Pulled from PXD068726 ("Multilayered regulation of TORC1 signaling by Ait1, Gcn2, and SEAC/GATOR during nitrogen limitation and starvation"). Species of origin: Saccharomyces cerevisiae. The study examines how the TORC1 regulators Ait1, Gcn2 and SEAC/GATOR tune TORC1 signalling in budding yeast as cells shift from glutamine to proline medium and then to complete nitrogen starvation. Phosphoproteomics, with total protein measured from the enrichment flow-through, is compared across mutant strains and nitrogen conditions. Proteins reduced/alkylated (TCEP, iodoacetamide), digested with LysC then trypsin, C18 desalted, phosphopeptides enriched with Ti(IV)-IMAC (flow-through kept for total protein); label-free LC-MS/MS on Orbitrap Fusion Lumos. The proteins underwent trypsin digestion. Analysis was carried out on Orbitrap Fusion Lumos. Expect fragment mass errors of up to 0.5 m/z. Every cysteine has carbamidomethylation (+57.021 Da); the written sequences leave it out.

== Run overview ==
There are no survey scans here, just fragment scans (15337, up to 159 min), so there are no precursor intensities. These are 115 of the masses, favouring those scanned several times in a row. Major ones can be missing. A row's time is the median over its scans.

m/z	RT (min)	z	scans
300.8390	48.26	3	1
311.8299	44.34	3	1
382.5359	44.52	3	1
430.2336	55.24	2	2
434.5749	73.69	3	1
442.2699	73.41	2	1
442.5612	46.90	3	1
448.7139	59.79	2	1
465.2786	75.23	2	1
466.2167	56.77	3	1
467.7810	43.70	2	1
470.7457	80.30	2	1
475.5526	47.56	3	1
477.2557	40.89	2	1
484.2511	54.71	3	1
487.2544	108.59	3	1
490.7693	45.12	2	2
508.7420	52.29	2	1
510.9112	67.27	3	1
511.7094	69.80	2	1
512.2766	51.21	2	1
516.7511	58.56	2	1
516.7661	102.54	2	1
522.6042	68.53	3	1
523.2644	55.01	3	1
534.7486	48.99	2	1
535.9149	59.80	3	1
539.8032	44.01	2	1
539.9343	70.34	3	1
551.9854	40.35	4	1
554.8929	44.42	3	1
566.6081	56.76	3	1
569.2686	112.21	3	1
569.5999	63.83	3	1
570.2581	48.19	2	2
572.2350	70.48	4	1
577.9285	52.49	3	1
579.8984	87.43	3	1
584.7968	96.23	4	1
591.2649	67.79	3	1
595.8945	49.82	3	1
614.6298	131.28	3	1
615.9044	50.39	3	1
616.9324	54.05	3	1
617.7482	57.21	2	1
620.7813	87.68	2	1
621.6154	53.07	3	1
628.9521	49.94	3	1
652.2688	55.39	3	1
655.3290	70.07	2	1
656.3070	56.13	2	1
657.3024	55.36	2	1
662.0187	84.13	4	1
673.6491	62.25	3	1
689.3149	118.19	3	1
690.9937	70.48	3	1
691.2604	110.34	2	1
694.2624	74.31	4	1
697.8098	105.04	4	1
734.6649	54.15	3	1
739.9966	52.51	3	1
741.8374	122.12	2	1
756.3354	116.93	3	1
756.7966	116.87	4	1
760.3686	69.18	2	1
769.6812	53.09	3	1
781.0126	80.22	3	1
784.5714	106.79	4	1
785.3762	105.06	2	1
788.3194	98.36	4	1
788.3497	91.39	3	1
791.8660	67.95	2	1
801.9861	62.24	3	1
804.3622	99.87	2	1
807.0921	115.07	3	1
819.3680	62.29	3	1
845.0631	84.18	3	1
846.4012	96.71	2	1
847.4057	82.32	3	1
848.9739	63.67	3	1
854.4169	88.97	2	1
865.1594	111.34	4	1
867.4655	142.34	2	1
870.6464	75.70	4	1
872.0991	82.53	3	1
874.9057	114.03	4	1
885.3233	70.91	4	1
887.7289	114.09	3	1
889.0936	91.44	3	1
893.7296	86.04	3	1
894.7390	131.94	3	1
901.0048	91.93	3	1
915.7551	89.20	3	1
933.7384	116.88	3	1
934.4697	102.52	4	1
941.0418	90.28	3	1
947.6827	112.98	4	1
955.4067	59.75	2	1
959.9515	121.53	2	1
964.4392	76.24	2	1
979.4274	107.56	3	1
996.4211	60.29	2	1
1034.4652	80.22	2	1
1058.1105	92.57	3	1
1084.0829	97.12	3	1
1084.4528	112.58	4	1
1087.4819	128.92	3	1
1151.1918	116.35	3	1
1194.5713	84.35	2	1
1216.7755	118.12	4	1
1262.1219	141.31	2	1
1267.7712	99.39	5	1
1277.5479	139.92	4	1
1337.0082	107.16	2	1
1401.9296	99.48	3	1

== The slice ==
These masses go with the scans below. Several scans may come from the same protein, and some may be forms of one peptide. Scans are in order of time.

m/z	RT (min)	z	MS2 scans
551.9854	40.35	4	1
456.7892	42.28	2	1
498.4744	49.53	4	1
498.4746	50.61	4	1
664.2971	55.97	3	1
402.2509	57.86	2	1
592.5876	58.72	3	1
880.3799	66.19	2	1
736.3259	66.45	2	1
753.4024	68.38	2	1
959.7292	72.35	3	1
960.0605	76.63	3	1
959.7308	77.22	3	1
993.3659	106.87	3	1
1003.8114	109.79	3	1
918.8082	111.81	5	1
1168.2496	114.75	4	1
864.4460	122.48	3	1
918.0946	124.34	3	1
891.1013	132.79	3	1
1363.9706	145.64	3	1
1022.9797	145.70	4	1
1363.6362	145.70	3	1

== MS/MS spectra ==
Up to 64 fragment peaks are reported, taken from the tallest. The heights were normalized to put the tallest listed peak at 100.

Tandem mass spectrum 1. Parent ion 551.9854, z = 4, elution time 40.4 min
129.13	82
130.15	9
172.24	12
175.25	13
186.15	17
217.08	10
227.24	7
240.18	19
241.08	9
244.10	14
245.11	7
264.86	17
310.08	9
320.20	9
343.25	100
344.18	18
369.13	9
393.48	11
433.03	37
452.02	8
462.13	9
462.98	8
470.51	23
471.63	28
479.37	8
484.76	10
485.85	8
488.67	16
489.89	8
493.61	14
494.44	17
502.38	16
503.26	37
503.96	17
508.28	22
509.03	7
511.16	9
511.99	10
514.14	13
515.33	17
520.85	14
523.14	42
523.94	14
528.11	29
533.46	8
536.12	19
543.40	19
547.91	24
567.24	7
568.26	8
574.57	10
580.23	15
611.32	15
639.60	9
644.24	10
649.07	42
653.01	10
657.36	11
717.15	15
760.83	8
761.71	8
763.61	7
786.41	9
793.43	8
Labelled peaks:
y1 +R	175.25
y3 +PA	343.25
y6 +EGK	657.36
y7 +E	786.41
y9²⁺ +EE	523.14
y11²⁺ +HD	649.07
y11³⁺	433.03
b4	502.38
b2-H2O	240.18
Peptide call: EKEDT(+79.97)PEHDEEEEGKPAR
Match confidence: 99%
Protein: Transcription initiation factor TFIID subunit 2 (TAF2, P23255)

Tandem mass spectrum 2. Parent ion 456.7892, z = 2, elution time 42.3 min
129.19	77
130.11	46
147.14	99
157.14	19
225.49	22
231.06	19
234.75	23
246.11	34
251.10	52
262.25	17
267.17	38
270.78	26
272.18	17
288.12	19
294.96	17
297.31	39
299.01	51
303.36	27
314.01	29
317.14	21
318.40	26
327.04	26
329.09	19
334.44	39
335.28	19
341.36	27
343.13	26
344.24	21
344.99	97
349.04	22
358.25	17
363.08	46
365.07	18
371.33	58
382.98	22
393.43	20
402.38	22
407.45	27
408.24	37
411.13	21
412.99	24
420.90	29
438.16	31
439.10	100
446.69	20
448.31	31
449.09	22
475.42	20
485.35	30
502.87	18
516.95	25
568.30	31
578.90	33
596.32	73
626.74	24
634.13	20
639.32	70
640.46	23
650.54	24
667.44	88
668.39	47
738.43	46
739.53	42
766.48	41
Labelled peaks:
y1 +K	147.14
y2 +V	246.11
y3 +A	317.14
b3 +RLT	371.33
b5 +PQ	596.32
b6 +A	667.44
b7 +V	766.48
a1 or y1-H2O	129.19
b6 iso1	668.39
Peptide call: RLTPQAVK
Match confidence: 90%
Protein: Eukaryotic translation initiation factor 2 subunit alpha (SUI2, P20459)

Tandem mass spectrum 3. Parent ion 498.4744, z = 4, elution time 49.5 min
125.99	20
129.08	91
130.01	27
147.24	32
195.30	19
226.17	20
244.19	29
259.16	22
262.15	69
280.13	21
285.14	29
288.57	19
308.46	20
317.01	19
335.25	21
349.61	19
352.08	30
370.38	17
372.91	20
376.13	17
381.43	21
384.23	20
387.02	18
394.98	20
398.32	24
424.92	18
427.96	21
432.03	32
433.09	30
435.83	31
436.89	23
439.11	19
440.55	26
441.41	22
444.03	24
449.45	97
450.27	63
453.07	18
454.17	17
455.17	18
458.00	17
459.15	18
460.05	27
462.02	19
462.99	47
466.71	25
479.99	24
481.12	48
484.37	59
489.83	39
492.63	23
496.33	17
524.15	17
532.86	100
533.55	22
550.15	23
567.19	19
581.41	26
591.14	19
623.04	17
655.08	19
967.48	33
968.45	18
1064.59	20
Labelled peaks:
y1 +K	147.24
y2 +D	262.15
y7²⁺	435.83
y8 +P	967.48
y8²⁺	484.37
y9 +P	1064.59
y9²⁺	532.86
y10²⁺ +P	581.41
y11²⁺ +M(+15.99)	655.08
b3 +SKT	317.01
y1-H2O	129.08
y2-H2O	244.19
y8 iso1	968.45
Peptide call: SKTS(+79.97)AQM(+15.99)PPPHENIDDK
Match confidence: 55%
Other possibilities: S(+79.97)KTSAQM(+15.99)PPPHENIDDK (25%); SKT(+79.97)SAQM(+15.99)PPPHENIDDK (20%)
The peaks do not settle the modification site.
Protein: Ammonium transporter MEP2 (MEP2, P41948)

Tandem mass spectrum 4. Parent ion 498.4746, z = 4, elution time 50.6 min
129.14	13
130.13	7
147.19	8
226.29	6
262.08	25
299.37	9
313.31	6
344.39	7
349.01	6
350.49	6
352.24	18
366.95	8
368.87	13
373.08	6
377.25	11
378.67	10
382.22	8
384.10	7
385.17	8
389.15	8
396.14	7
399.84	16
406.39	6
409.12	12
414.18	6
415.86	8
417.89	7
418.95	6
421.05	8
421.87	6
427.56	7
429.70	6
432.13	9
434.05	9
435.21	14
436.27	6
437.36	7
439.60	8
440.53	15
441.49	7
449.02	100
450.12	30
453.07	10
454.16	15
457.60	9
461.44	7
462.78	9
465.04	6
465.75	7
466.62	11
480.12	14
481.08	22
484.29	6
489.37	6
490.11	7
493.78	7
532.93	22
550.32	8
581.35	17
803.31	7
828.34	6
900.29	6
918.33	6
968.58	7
Labelled peaks:
y1 +K	147.19
y2 +D	262.08
y3 +D	377.25
y4 +I	490.11
y9²⁺	532.93
y10²⁺ +P	581.35
y1-H2O	129.14
Peptide call: S(+79.97)KTSAQM(+15.99)PPPHENIDDK
Match confidence: 40%
Other possibilities: SKT(+79.97)SAQM(+15.99)PPPHENIDDK (30%); SKTS(+79.97)AQM(+15.99)PPPHENIDDK (30%)
The peaks do not settle the modification site.
Protein: Ammonium transporter MEP2 (MEP2, P41948)

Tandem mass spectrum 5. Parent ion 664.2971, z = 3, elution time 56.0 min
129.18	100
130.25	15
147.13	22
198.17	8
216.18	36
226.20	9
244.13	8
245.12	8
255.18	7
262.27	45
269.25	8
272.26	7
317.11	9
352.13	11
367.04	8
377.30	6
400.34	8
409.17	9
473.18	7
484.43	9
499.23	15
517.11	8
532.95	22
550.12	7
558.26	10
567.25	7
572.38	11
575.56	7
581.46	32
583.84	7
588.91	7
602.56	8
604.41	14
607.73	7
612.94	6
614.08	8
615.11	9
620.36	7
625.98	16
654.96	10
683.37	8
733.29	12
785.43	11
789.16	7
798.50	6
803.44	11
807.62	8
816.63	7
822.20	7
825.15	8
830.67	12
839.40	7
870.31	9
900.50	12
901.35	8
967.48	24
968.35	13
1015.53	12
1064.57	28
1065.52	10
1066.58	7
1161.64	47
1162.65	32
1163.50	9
Labelled peaks:
y1 +K	147.13
y2 +D	262.27
y3 +D	377.30
y5 +NI	604.41
y6 +E	733.29
y7 +H	870.31
y8 +P	967.48
y8²⁺	484.43
y9 +P	1064.57
y9²⁺	532.95
y10 +P	1161.64
y10²⁺	581.46
y11²⁺ +M(+15.99)	654.96
b2 +SK	216.18
b3 +T	317.11
b6 +S(+79.97)AQ	683.37
y1-H2O	129.18
y2-H2O	244.13
y10-H2O²⁺	572.38
y14-H3PO4²⁺	789.16
y15-H3PO4²⁺	839.40
b2-H2O	198.17
b15-H3PO4²⁺	816.63
b7-H3PO4²⁺ or y6²⁺	367.04
y8 iso1	968.35
y9 iso1	1065.52
y10 iso1	1162.65
Peptide call: SKTS(+79.97)AQM(+15.99)PPPHENIDDK
Match confidence: 90%
Other possibilities: SKT(+79.97)SAQM(+15.99)PPPHENIDDK (10%)
The peaks do not settle the modification site.
Protein: Ammonium transporter MEP2 (MEP2, P41948)

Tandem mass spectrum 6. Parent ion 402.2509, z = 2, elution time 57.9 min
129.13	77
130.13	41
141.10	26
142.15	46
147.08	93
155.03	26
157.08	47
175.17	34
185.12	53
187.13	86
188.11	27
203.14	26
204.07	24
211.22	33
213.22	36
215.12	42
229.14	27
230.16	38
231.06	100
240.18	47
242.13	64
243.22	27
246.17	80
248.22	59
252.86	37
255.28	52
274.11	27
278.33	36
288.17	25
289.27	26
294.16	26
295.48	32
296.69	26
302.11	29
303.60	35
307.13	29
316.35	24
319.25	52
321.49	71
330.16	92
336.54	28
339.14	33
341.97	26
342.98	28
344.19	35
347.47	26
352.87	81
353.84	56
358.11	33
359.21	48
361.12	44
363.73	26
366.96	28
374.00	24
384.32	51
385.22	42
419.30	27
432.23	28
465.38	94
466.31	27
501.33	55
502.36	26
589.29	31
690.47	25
Labelled peaks:
y1 +K	147.08
y2 +T	248.22
y3 +I	361.12
y5 +EV	589.29
y6 +T	690.47
b2 +IT	215.12
b3 +E	344.19
y1-H2O	129.13
a2	187.13
a3	316.35
Peptide call: ITEVITK
Match confidence: 75%
Other possibilities: LDTIITK (15%); other (10%)
More than one sequence is compatible with the scan.
Protein: Eukaryotic translation initiation factor 2 subunit alpha (SUI2, P20459) (or a close relative), if the peptide is right

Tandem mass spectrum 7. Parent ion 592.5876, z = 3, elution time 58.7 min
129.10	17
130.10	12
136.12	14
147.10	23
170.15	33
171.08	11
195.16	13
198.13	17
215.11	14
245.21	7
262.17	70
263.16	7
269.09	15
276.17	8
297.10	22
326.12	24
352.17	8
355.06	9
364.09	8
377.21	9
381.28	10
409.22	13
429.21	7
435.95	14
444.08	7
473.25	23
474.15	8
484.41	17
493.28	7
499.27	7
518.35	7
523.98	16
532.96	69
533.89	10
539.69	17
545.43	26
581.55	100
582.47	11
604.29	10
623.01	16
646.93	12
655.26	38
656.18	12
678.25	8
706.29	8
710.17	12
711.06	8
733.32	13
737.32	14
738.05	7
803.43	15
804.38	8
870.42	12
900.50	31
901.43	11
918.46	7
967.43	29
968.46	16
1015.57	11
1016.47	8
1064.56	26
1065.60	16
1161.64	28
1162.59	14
Compared with scan 5, the neutral mass is about 215.13 Da lighter. The peaks in common include that scan's y7, y8, y8²⁺, y9, y9²⁺, y10, y10²⁺ and y11²⁺.
Labelled peaks:
y1 +K	147.10
y2 +D	262.17
y3 +D	377.21
y5 +NI	604.29
y6 +E	733.32
y7 +H	870.42
y7²⁺	435.95
y8 +P	967.43
y8²⁺	484.41
y9 +P	1064.56
y9²⁺	532.96
y10 +P	1161.64
y10²⁺	581.55
y11²⁺ +M(+15.99)	655.26
b2 +TS(+79.97)	269.09
y1-H2O	129.10
y2-NH3	245.21
y4-NH3 or b9-H3PO4²⁺	473.25
y8 iso1	968.46
y9 iso1	1065.60
y10 iso1	1162.59
Peptide call: TS(+79.97)AQM(+15.99)PPPHENIDDK
Match confidence: 75%
Other possibilities: T(+79.97)SAQM(+15.99)PPPHENIDDK (25%)
The peaks do not settle the modification site.
Protein: Ammonium transporter MEP2 (MEP2, P41948)

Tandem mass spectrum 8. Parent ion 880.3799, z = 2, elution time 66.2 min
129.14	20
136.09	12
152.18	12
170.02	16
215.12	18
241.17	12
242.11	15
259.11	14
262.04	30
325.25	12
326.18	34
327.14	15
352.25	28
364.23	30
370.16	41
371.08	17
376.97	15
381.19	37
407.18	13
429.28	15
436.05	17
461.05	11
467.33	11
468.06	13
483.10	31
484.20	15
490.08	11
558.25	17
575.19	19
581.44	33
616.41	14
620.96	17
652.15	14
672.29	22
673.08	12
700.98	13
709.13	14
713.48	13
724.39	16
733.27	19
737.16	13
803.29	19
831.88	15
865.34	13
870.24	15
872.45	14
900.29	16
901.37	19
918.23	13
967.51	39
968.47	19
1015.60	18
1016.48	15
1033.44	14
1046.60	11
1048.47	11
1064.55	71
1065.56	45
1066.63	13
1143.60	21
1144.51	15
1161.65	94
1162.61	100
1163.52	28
Against scan 5, the neutral mass is about 231.12 Da lighter. The peaks in common include that scan's y2, y3, y6, y7, y8, y9, y10 and y10²⁺.
Labelled peaks:
y2 +DK	262.04
y3 +D	376.97
y4 +I	490.08
y6 +EN	733.27
y7 +H	870.24
y8 +P	967.51
y9 +P	1064.55
y10 +P	1161.65
y10²⁺	581.44
b4	468.06
y1-H2O	129.14
y10-H2O	1143.60
b3-H3PO4	242.11
b4-H3PO4	370.16
b13-H3PO4²⁺	700.98
a2	241.17
y8 iso1	968.47
y9 iso1	1065.56
y10-H2O iso1	1144.51
Peptide call: T(+79.97)SAQMPPPHENIDDK
Match confidence: 70%
Other possibilities: TS(+79.97)AQMPPPHENIDDK (30%)
The peaks do not settle the modification site.
Protein: Ammonium transporter MEP2 (MEP2, P41948)

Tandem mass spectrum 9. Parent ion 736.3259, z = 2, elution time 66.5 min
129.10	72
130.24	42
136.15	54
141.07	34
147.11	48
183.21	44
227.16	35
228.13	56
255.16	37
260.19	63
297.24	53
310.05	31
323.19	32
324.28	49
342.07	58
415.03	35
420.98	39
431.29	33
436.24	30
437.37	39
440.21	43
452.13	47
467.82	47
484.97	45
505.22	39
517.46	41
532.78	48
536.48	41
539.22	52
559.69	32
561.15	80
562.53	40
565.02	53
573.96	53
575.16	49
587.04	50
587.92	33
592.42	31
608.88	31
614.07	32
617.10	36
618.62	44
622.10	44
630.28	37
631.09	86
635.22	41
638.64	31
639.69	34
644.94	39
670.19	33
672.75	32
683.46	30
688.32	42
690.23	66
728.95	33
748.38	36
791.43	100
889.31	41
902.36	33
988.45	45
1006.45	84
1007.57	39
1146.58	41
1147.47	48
Labelled peaks:
y1 +K	147.11
y2 +L	260.19
y5 +GDE	561.15
y6 +E	690.23
y7 +T	791.43
y9 +SQ	1006.45
y10²⁺ +A	539.22
b2 +IN	228.13
y1-H2O	129.10
y11-H3PO4	1146.58
b3-H3PO4	297.24
y9 iso1	1007.57
Peptide call: INS(+79.97)ASQTEGDELK
Match confidence: 90%
Other possibilities: INSAS(+79.97)QTEGDELK (10%)
The peaks do not settle the modification site.
Protein: THO complex subunit HPR1 (HPR1, P17629)

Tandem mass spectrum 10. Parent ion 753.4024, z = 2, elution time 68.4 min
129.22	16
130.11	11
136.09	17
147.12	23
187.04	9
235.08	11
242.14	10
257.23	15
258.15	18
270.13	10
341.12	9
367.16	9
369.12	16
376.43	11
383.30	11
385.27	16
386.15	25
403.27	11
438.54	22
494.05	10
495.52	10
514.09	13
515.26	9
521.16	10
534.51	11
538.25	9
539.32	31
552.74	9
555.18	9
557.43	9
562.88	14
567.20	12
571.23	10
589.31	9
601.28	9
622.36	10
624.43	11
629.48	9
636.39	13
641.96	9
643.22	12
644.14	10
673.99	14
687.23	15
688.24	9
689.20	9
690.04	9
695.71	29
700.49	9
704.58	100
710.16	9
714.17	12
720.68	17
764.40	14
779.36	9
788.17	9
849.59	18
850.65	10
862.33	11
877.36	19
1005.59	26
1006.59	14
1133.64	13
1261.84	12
Labelled peaks:
y1 +K	147.12
y3 +QQ	403.27
b2 +RI	270.13
b3 +V	369.12
b7	862.33
y2-H2O	257.23
y2-NH3	258.15
y3-H2O	385.27
b5-H3PO4	539.32
b6-H3PO4	636.39
b7-H3PO4	764.40
b9-H3PO4	1005.59
b10-H3PO4	1133.64
b11-H3PO4	1261.84
a2	242.14
a1 or y1-H2O	129.22
parent-H3PO4²⁺	704.58
b9-H3PO4 iso1	1006.59
Peptide call: RIVST(+79.97)PQIQQQK
Match confidence: 60%
Other possibilities: RIVS(+79.97)TPQIQQQK (40%)
The peaks do not settle the modification site.
Protein: Vacuolar protein sorting-associated protein 53 (VPS53, P47061)

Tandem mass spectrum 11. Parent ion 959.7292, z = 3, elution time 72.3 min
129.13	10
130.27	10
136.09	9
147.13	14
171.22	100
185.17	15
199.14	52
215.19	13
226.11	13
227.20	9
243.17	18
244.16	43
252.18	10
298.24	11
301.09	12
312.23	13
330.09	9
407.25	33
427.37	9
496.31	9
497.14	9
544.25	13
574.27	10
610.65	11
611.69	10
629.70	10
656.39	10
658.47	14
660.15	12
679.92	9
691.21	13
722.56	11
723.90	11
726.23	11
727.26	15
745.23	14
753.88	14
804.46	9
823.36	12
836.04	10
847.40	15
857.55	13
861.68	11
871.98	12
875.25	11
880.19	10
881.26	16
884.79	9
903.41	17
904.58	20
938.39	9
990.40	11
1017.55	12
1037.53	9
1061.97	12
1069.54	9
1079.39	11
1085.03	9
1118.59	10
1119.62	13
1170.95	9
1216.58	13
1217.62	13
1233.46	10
Labelled peaks:
y1 +K	147.13
y2 +P	244.16
y3 +Y	407.25
y4 +H	544.25
y5 +N	658.47
y6 +S	745.23
y8 +GT	903.41
y9 +N	1017.55
y11 +DT	1233.46
b2 +VV	199.14
b3 +I	312.23
y1-H2O	129.13
y2-H2O	226.11
y19-H3PO4²⁺	1069.54
a2	171.22
imm Y	136.09
Peptide call: VVIESNNSDDES(+79.97)M(+15.99)QDTNGTSNHYPK
Match confidence: 45%
Other possibilities: VVIESNNS(+79.97)DDESM(+15.99)QDTNGTSNHYPK (35%); VVIES(+79.97)NNSDDESM(+15.99)QDTNGTSNHYPK (20%)
The peaks do not settle the modification site.
Protein: Tyrosine-protein phosphatase CDC14 (CDC14, Q00684)

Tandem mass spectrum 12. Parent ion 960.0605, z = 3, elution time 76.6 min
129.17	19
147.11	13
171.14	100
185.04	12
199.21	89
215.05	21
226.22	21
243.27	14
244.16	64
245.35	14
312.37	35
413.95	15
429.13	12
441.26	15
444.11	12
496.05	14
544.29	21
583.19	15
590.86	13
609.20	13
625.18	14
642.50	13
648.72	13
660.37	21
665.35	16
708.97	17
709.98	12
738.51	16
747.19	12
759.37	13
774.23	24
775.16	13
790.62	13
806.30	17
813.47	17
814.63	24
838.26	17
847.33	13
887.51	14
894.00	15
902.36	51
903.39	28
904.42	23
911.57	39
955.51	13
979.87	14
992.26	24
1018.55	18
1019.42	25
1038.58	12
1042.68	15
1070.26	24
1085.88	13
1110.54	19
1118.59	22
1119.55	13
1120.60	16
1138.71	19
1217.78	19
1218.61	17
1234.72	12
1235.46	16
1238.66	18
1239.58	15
Labelled peaks:
y1 +K	147.11
y2 +P	244.16
y4 +HY	544.29
y14²⁺	838.26
y15²⁺ +E	902.36
b2 +VV	199.21
b3 +I	312.37
b4 +E	441.26
b6 +SN	642.50
b20²⁺	1110.54
y1-H2O	129.17
y2-H2O	226.22
y16-H3PO4²⁺	911.57
y22-H3PO4²⁺	1234.72
b7-H2O	738.51
a2	171.14
y15-H2O²⁺ or y23³⁺	894.00
Peptide call: VVIESNNSDDES(+79.97)M(+15.99)QDTNGTSNHYPK selected as M+1
Match confidence: 40%
Other possibilities: VVIESNNSDDESM(+15.99)QDT(+79.97)NGTSNHYPK selected as M+1 (10%); other (50%)
The peaks do not settle the modification site.
Protein: Tyrosine-protein phosphatase CDC14 (CDC14, Q00684), if the peptide is right

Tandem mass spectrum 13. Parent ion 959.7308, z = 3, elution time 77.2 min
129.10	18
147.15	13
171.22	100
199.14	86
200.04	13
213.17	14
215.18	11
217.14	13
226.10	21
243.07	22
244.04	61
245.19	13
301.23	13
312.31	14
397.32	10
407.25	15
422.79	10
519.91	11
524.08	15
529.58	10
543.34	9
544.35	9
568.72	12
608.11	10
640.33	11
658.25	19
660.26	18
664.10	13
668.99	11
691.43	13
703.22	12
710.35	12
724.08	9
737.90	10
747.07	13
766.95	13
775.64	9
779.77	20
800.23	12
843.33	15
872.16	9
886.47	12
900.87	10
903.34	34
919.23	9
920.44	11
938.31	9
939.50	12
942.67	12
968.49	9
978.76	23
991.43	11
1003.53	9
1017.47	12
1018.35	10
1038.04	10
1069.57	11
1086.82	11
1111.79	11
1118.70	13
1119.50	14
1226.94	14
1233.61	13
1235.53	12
Labelled peaks:
y1 +K	147.15
y2 +P	244.04
y3 +Y	407.25
y4 +H	544.35
y5 +N	658.25
y8 +GTS	903.34
y9 +N	1017.47
y11 +DT	1233.61
y16²⁺	920.44
b2 +VV	199.14
b3 +I	312.31
y1-H2O	129.10
y2-H2O	226.10
y5-H2O	640.33
y8-NH3	886.47
y19-H3PO4²⁺	1069.57
a2	171.22
Peptide call: VVIESNNS(+79.97)DDESM(+15.99)QDTNGTSNHYPK
Match confidence: 45%
Other possibilities: VVIES(+79.97)NNSDDESM(+15.99)QDTNGTSNHYPK (35%); VVIESNNSDDES(+79.97)M(+15.99)QDTNGTSNHYPK (15%)
The peaks do not settle the modification site.
Protein: Tyrosine-protein phosphatase CDC14 (CDC14, Q00684)

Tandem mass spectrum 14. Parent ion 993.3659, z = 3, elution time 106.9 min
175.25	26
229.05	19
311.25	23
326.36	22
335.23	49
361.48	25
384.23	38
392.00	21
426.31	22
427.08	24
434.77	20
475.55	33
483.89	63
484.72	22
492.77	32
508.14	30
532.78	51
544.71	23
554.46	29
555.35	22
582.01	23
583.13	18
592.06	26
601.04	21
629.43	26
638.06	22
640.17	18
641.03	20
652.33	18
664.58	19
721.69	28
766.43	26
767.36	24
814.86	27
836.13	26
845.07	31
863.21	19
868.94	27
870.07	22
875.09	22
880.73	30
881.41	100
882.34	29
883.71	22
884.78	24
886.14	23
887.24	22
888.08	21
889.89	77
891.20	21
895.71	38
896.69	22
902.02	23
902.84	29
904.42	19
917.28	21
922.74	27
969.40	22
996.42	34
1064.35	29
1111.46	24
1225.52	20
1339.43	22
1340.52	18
Labelled peaks:
y1 +R	175.25
y4 +FGE	508.14
y6 +EE	766.43
y7 +D	881.41
y8 +D	996.42
y9 +D	1111.46
y10 +N	1225.52
y11 +N	1339.43
b5	652.33
b9²⁺	582.01
b5-H3PO4	554.46
b6-H3PO4²⁺	335.23
b7-H3PO4²⁺	392.00
b8-H3PO4²⁺	475.55
b9-H3PO4	1064.35
b9-H3PO4²⁺	532.78
b3 or b6²⁺	384.23
y7 iso1	882.34
y11 iso1	1340.52
Peptide call: ARRTS(+79.97)DLS(+79.97)DFS(+79.97)YNNDDDEEFGER
Match confidence: 35%
Other possibilities: ARRT(+79.97)SDLS(+79.97)DFS(+79.97)YNNDDDEEFGER (25%); ARRTS(+79.97)DLS(+79.97)DFSY(+79.97)NNDDDEEFGER (15%); ARRT(+79.97)SDLS(+79.97)DFSY(+79.97)NNDDDEEFGER (10%); other (15%)
The peaks do not settle the modification site.
Protein: Glycerol uptake/efflux facilitator protein (FPS1, P23900)

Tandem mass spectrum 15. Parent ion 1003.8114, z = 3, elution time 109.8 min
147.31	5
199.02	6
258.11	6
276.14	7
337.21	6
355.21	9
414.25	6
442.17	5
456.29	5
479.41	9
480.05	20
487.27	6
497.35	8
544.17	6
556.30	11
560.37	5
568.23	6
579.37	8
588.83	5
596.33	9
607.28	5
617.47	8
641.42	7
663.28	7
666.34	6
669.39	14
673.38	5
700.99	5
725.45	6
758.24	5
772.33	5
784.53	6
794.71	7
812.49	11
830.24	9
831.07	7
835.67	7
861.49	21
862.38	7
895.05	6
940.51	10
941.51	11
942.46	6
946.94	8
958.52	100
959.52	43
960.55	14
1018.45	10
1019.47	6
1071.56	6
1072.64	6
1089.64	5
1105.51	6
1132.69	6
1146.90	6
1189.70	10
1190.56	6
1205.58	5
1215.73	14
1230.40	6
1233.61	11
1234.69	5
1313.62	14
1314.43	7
Labelled peaks:
y1 +K	147.31
y2 +E	276.14
y6	663.28
y8 +PT	861.49
y9 +P	958.52
y9²⁺	480.05
y10 +I	1071.56
y18²⁺	946.94
b4	487.27
y9-H2O	940.51
y9-NH3	941.51
b5-H3PO4	556.30
b6-H3PO4	669.39
b9-H3PO4	1018.45
b10-H3PO4	1132.69
b11-H3PO4	1233.61
b11-H2O	1313.62
b11-H3PO4²⁺	617.47
y8 iso1	862.38
y9-NH3 iso1	942.46
y9 iso1	959.52
b9-H3PO4 iso1	1019.47
b11-H3PO4 iso1	1234.69
b11-H2O iso1	1314.43
Peptide call: TRTQS(+79.97)ISFDNTPSSTSFIPPTNSVSEK selected as M+1
Match confidence: 50%
Other possibilities: TRTQSIS(+79.97)FDNTPSSTSFIPPTNSVSEK selected as M+1 (30%); T(+79.97)RTQSISFDNTPSSTSFIPPTNSVSEK selected as M+1 (10%); TRT(+79.97)QSISFDNTPSSTSFIPPTNSVSEK selected as M+1 (5%)
The peaks do not settle the modification site.
Protein: Pumilio homology domain family member 4 (PUF4, P25339)

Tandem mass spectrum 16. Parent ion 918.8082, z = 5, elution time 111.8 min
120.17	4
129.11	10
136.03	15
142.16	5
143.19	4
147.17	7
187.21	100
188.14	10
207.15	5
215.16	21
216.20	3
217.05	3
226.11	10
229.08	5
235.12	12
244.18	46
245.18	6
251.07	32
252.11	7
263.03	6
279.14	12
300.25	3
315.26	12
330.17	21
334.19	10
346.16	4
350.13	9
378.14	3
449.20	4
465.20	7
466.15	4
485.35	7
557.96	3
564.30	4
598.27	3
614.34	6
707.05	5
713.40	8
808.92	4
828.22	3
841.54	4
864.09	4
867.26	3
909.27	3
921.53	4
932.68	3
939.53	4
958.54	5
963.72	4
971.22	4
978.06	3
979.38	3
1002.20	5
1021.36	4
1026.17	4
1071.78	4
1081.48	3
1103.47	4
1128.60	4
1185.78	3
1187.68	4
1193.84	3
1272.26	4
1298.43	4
Labelled peaks:
y1 +K	147.17
y2 +P	244.18
y3 +A	315.26
y5 +GL	485.35
y6 +E	614.34
y7 +V	713.40
y8 +K	841.54
b2 +TL	215.16
b3 +D	330.17
b5 +YA	564.30
y1-H2O	129.11
y2-H2O	226.11
y9-NH3	939.53
a2	187.21
a4	465.20
imm F	120.17
imm Y	136.03
Peptide call: TLDYADFADDS(+79.97)EEIKDEDVDHQTSDLENNNNDKVEGLAPK selected as M+1
Match confidence: 40%
Other possibilities: TLDYADFADDSEEIKDEDVDHQTS(+79.97)DLENNNNDKVEGLAPK selected as M+1 (30%); TLDYADFADDSEEIKDEDVDHQT(+79.97)SDLENNNNDKVEGLAPK selected as M+1 (20%); other (10%)
The peaks do not settle the modification site.
Protein: Vacuolar protein sorting-associated protein VTA1 (VTA1, Q06263)

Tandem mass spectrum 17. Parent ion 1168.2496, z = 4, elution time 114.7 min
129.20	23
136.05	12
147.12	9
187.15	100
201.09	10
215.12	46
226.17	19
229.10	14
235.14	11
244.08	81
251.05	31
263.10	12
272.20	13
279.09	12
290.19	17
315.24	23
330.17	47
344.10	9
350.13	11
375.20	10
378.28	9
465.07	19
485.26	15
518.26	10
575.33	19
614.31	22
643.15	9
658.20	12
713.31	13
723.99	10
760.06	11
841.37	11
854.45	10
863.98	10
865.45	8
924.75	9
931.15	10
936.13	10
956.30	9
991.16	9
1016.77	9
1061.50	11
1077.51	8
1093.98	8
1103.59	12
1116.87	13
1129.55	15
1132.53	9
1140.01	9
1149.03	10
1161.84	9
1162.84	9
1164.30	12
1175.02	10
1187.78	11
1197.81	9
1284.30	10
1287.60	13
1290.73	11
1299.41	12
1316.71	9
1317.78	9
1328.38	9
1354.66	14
Labelled peaks:
y1 +K	147.12
y2 +P	244.08
y3 +A	315.24
y5 +GL	485.26
y6 +E	614.31
y7 +V	713.31
y8 +K	841.37
b2 +TL	215.12
b3 +D	330.17
b20-H2O²⁺	1175.02
a2	187.15
y23²⁺ or b22²⁺	1316.71
imm Y	136.05
Peptide call: TLDYADFADDS(+79.97)EEIKDEDVDHQTS(+79.97)DLENNNNDKVEGLAPK selected as M+1
Match confidence: 35%
Other possibilities: TLDYADFADDS(+79.97)EEIKDEDVDHQT(+79.97)SDLENNNNDKVEGLAPK selected as M+1 (20%); TLDY(+79.97)ADFADDS(+79.97)EEIKDEDVDHQTSDLENNNNDKVEGLAPK selected as M+1 (15%); TLDYADFADDSEEIKDEDVDHQT(+79.97)S(+79.97)DLENNNNDKVEGLAPK selected as M+1 (10%); other (20%)
The peaks do not settle the modification site.
Protein: Vacuolar protein sorting-associated protein VTA1 (VTA1, Q06263), if the peptide is right

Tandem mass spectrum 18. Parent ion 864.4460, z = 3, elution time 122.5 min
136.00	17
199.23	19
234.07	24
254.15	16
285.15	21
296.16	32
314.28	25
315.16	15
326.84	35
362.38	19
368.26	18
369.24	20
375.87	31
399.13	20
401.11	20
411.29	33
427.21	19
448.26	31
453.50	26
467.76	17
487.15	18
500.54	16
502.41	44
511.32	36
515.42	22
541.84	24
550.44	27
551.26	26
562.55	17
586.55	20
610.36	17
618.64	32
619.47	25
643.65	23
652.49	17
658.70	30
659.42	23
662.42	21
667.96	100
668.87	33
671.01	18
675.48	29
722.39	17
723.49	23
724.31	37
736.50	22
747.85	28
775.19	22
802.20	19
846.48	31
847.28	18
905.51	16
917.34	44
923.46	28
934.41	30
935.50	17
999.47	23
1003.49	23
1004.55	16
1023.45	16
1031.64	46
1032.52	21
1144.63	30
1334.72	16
Labelled peaks:
y2 +SK	234.07
y4 +TL	448.26
y8	846.48
y10 +NA	1031.64
y11 +I	1144.63
b2 +RQ	285.15
b5²⁺ +T(+79.97)FH	375.87
b6²⁺ +A	411.29
b7 +L	934.41
b7²⁺	467.76
b10²⁺ +SPT	610.36
b11 +D	1334.72
b11²⁺	667.96
b12²⁺ +L	724.31
b3-H3PO4	368.26
b5-H3PO4²⁺	326.84
b6-H3PO4²⁺	362.38
b8-H3PO4	923.46
b8-H2O	1003.49
b11-H3PO4²⁺	618.64
b12-H3PO4²⁺	675.48
b18²⁺ or b19-H3PO4²⁺	1023.45
y8 iso1	847.28
b7 iso1	935.50
b8-H2O iso1	1004.55
y10 iso1	1032.52
Peptide call: RQT(+79.97)FHALSPTDLINAANNVTLSK
Match confidence: 99%
Protein: Pumilio homology domain family member 4 (PUF4, P25339)

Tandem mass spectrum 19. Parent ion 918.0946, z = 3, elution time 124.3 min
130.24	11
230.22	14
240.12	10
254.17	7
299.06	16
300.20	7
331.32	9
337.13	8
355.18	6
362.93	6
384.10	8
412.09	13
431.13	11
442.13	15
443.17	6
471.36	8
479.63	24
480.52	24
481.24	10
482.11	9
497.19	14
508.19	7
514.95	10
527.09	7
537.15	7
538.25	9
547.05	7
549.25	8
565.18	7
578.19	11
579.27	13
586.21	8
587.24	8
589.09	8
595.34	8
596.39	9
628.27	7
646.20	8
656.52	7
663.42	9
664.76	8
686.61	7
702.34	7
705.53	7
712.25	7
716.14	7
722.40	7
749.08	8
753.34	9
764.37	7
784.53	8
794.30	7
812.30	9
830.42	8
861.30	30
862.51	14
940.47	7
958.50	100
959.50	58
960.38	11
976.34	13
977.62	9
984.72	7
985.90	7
Labelled peaks:
y5	549.25
y6 +N	663.42
y7 +T	764.37
y8 +P	861.30
y8²⁺	431.13
y9 +P	958.50
b2 +TQ	230.22
y9-H2O	940.47
b3-H2O	299.06
b4-H2O	412.09
b9-H3PO4	976.34
y9 iso1	959.50
Peptide call: TQSISFDNT(+79.97)PSSTSFIPPTNSVSEK selected as M+1
Match confidence: 40%
Other possibilities: TQSISFDNTPSSTS(+79.97)FIPPTNSVSEK selected as M+1 (15%); TQSISFDNTPSS(+79.97)TSFIPPTNSVSEK selected as M+1 (10%); TQSISFDNTPS(+79.97)STSFIPPTNSVSEK selected as M+1 (5%); other (30%)
The peaks do not settle the modification site.
Protein: Pumilio homology domain family member 4 (PUF4, P25339), if the peptide is right

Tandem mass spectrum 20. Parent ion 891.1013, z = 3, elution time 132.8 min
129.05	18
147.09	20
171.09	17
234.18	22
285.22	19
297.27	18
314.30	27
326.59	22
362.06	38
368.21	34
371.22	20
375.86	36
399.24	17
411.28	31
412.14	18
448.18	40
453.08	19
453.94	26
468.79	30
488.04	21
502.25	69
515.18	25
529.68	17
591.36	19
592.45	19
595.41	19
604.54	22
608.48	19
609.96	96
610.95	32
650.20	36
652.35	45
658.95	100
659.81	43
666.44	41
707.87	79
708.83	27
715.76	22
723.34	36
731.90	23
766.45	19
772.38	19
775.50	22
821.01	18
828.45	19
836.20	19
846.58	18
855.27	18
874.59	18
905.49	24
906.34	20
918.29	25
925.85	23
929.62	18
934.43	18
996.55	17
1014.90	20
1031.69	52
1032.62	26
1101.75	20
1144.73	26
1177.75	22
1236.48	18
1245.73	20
Against scan 18, this peptide measures about 79.97 Da heavier. Recurring here: scan 18's b5²⁺, b6²⁺, b7, y2, y4, y8, y10 and y11. Moved by the same mass, divided by the ion's charge: that scan's b10²⁺ to 650.20, b11²⁺ to 707.87.
Labelled peaks:
y1 +K	147.09
y2 +S	234.18
y4 +TL	448.18
y7 +NNV	775.50
y8 +A	846.58
y10 +NA	1031.69
y11 +I	1144.73
b2 +RQ	285.22
b5²⁺ +T(+79.97)FH	375.86
b6²⁺ +A	411.28
b7 +L	934.43
b10²⁺ +S(+79.97)PT	650.20
b11²⁺ +D	707.87
b13²⁺ +LI	821.01
y8-H2O	828.45
b3-H3PO4	368.21
b4-H2O	595.41
b5-H3PO4	652.35
b6-H3PO4	723.34
b8-H3PO4²⁺	502.25
b11-H3PO4²⁺	658.95
b12-H3PO4²⁺	715.76
a1 or y1-H2O	129.05
y10 iso1	1032.62
Peptide call: RQT(+79.97)FHALS(+79.97)PTDLINAANNVTLSK
Match confidence: 98%
Protein: Pumilio homology domain family member 4 (PUF4, P25339)

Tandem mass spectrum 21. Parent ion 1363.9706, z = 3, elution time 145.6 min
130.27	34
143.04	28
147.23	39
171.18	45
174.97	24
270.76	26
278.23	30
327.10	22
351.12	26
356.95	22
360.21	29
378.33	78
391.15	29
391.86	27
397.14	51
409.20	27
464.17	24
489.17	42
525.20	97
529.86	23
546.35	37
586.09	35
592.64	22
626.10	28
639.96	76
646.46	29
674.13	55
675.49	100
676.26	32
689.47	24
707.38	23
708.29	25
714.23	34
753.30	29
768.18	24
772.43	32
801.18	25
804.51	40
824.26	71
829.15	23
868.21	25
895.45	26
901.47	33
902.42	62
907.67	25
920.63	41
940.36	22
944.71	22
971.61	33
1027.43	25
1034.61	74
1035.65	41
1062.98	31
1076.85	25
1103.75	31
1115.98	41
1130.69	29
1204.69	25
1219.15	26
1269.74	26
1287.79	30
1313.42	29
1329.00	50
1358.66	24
Labelled peaks:
y1 +K	147.23
y4 +GSS	378.33
y5 +F	525.20
y7 +ID	753.30
y8 +A	824.26
y10 +PI	1034.61
b2 +AV	171.18
b9	920.63
b10 +R	1076.85
b11 +Q	1204.69
y4-H2O	360.21
y11-H3PO4	1103.75
b12-H3PO4	1287.79
a2	143.04
y10 iso1	1035.65
Peptide call: AVVIDDPPLRQT(+79.97)PEPFDEQSAYNPQS(+79.97)PIAIDFGSSK selected as M+1
Match confidence: 50%
Other possibilities: AVVIDDPPLRQTPEPFDEQS(+79.97)AYNPQS(+79.97)PIAIDFGSSK selected as M+1 (15%); AVVIDDPPLRQTPEPFDEQSAY(+79.97)NPQS(+79.97)PIAIDFGSSK selected as M+1 (10%); AVVIDDPPLRQT(+79.97)PEPFDEQS(+79.97)AYNPQSPIAIDFGSSK selected as M+1 (5%); other (20%)
The peaks do not settle the modification site.
Protein: Actin-related protein 5 (ARP5, P53946)

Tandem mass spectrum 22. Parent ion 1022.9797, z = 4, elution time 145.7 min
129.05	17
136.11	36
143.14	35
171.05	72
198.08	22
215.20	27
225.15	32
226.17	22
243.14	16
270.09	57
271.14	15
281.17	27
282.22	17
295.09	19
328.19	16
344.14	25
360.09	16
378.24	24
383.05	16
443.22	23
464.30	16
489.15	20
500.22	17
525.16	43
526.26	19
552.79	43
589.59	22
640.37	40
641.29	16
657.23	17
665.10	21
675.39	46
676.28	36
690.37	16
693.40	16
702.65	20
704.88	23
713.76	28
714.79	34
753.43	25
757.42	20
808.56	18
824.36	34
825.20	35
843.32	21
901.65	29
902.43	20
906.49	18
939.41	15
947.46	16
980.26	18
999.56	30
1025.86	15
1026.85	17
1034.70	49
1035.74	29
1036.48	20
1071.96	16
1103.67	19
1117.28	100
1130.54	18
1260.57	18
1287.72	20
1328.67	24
Labelled peaks:
y4	378.24
y5 +F	525.16
y6 +D	640.37
y7 +I	753.43
y8 +A	824.36
y10 +PI	1034.70
y20²⁺	1117.28
b2 +AV	171.05
b3 +V	270.09
y1-H2O	129.05
y4-H2O	360.09
y11-H3PO4	1103.67
y13-H3PO4	1328.67
b12-H3PO4	1287.72
b14-H3PO4²⁺	757.42
a2	143.14
imm Y	136.11
y5 iso1	526.26
y6 iso1	641.29
y10 iso1	1035.74
Peptide call: AVVIDDPPLRQT(+79.97)PEPFDEQSAYNPQS(+79.97)PIAIDFGSSK
Match confidence: 70%
Other possibilities: AVVIDDPPLRQTPEPFDEQS(+79.97)AYNPQS(+79.97)PIAIDFGSSK (10%); AVVIDDPPLRQTPEPFDEQSAY(+79.97)NPQS(+79.97)PIAIDFGSSK (5%); other (15%)
The peaks do not settle the modification site.
Protein: Actin-related protein 5 (ARP5, P53946)

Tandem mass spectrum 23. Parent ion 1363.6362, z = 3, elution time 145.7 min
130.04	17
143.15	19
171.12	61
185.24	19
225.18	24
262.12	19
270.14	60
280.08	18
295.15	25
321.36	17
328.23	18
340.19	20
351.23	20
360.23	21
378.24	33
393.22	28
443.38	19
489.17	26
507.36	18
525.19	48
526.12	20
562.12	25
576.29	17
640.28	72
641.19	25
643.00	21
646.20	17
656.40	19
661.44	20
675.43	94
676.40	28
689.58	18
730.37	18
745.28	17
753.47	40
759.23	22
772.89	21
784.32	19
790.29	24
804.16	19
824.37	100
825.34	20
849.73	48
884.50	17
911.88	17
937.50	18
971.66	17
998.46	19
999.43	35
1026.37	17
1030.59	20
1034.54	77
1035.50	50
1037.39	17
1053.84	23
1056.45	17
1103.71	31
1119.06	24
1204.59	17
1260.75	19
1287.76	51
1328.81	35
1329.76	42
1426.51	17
Labelled peaks:
y4	378.24
y5 +F	525.19
y6 +D	640.28
y7 +I	753.47
y8 +A	824.37
y9 +I	937.50
y10 +P	1034.54
y12 +QS(+79.97)	1329.76
y13 +P	1426.51
b2 +AV	171.12
b3 +V	270.14
b11	1204.59
y1-NH3	130.04
y4-H2O	360.23
y11-H3PO4	1103.71
y13-H3PO4	1328.81
b12-H3PO4	1287.76
a2	143.15
y5 iso1	526.12
y6 iso1	641.19
y8 iso1	825.34
y10 iso1	1035.50
Peptide call: AVVIDDPPLRQT(+79.97)PEPFDEQSAYNPQS(+79.97)PIAIDFGSSK
Match confidence: 65%
Other possibilities: AVVIDDPPLRQTPEPFDEQS(+79.97)AYNPQS(+79.97)PIAIDFGSSK (15%); AVVIDDPPLRQTPEPFDEQSAY(+79.97)NPQS(+79.97)PIAIDFGSSK (5%); other (15%)
The peaks do not settle the modification site.
Protein: Actin-related protein 5 (ARP5, P53946)

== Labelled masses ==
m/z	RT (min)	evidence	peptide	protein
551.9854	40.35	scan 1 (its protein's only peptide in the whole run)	EKEDT(+79.97)PEHDEEEEGKPAR	TAF2 (rests on one peptide)
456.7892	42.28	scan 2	RLTPQAVK	SUI2
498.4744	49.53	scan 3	SKTS(+79.97)AQM(+15.99)PPPHENIDDK (site uncertain)	MEP2
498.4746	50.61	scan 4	S(+79.97)KTSAQM(+15.99)PPPHENIDDK (site uncertain)	MEP2
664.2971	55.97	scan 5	SKTS(+79.97)AQM(+15.99)PPPHENIDDK (site uncertain)	MEP2
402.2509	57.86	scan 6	ITEVITK (uncertain)	SUI2 (or a close relative), if the peptide is right
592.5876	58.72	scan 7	TS(+79.97)AQM(+15.99)PPPHENIDDK (site uncertain)	MEP2
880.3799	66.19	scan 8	T(+79.97)SAQMPPPHENIDDK (site uncertain)	MEP2
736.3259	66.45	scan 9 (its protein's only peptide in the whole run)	INS(+79.97)ASQTEGDELK (site uncertain)	HPR1 (rests on one peptide)
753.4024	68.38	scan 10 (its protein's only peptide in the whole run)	RIVST(+79.97)PQIQQQK (site uncertain)	VPS53 (rests on one peptide)
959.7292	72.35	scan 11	VVIESNNSDDES(+79.97)M(+15.99)QDTNGTSNHYPK (site uncertain)	CDC14
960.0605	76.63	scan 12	VVIESNNSDDES(+79.97)M(+15.99)QDTNGTSNHYPK selected as M+1 (only a guess)	CDC14, if the peptide is right
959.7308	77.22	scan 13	VVIESNNS(+79.97)DDESM(+15.99)QDTNGTSNHYPK (site uncertain)	CDC14
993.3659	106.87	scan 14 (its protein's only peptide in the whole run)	ARRTS(+79.97)DLS(+79.97)DFS(+79.97)YNNDDDEEFGER (site uncertain)	FPS1 (rests on one peptide)
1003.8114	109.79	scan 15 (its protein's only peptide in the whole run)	TRTQS(+79.97)ISFDNTPSSTSFIPPTNSVSEK selected as M+1 (site uncertain)	PUF4 (rests on one peptide)
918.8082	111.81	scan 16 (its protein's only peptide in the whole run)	TLDYADFADDS(+79.97)EEIKDEDVDHQTSDLENNNNDKVEGLAPK selected as M+1 (site uncertain)	VTA1 (rests on one peptide)
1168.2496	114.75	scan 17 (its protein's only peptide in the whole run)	TLDYADFADDS(+79.97)EEIKDEDVDHQTS(+79.97)DLENNNNDKVEGLAPK selected as M+1 (only a guess)	VTA1, if the peptide is right (rests on one peptide)
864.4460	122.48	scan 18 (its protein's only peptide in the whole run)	RQT(+79.97)FHALSPTDLINAANNVTLSK	PUF4 (rests on one peptide)
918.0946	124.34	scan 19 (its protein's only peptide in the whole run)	TQSISFDNT(+79.97)PSSTSFIPPTNSVSEK selected as M+1 (only a guess)	PUF4, if the peptide is right (rests on one peptide)
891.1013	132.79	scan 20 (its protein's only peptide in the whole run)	RQT(+79.97)FHALS(+79.97)PTDLINAANNVTLSK	PUF4 (rests on one peptide)
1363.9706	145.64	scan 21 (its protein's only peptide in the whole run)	AVVIDDPPLRQT(+79.97)PEPFDEQSAYNPQS(+79.97)PIAIDFGSSK selected as M+1 (site uncertain)	ARP5 (rests on one peptide)
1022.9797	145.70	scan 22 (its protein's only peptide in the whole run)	AVVIDDPPLRQT(+79.97)PEPFDEQSAYNPQS(+79.97)PIAIDFGSSK (site uncertain)	ARP5 (rests on one peptide)
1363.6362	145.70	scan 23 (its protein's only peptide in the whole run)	AVVIDDPPLRQT(+79.97)PEPFDEQSAYNPQS(+79.97)PIAIDFGSSK (site uncertain)	ARP5 (rests on one peptide)

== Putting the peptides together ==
- Scans 3, 4, 5, 7 and 8: 2 peptides of Ammonium transporter MEP2 (MEP2, P41948). These scans cover residues 457-473 of its 499 residues.
- Scans 15, 18 and 20: 2 peptides of Pumilio homology domain family member 4 (PUF4, P25339). These scans cover residues 203-225 and 250-276 of its 888 residues. Scan 19 may belong here too.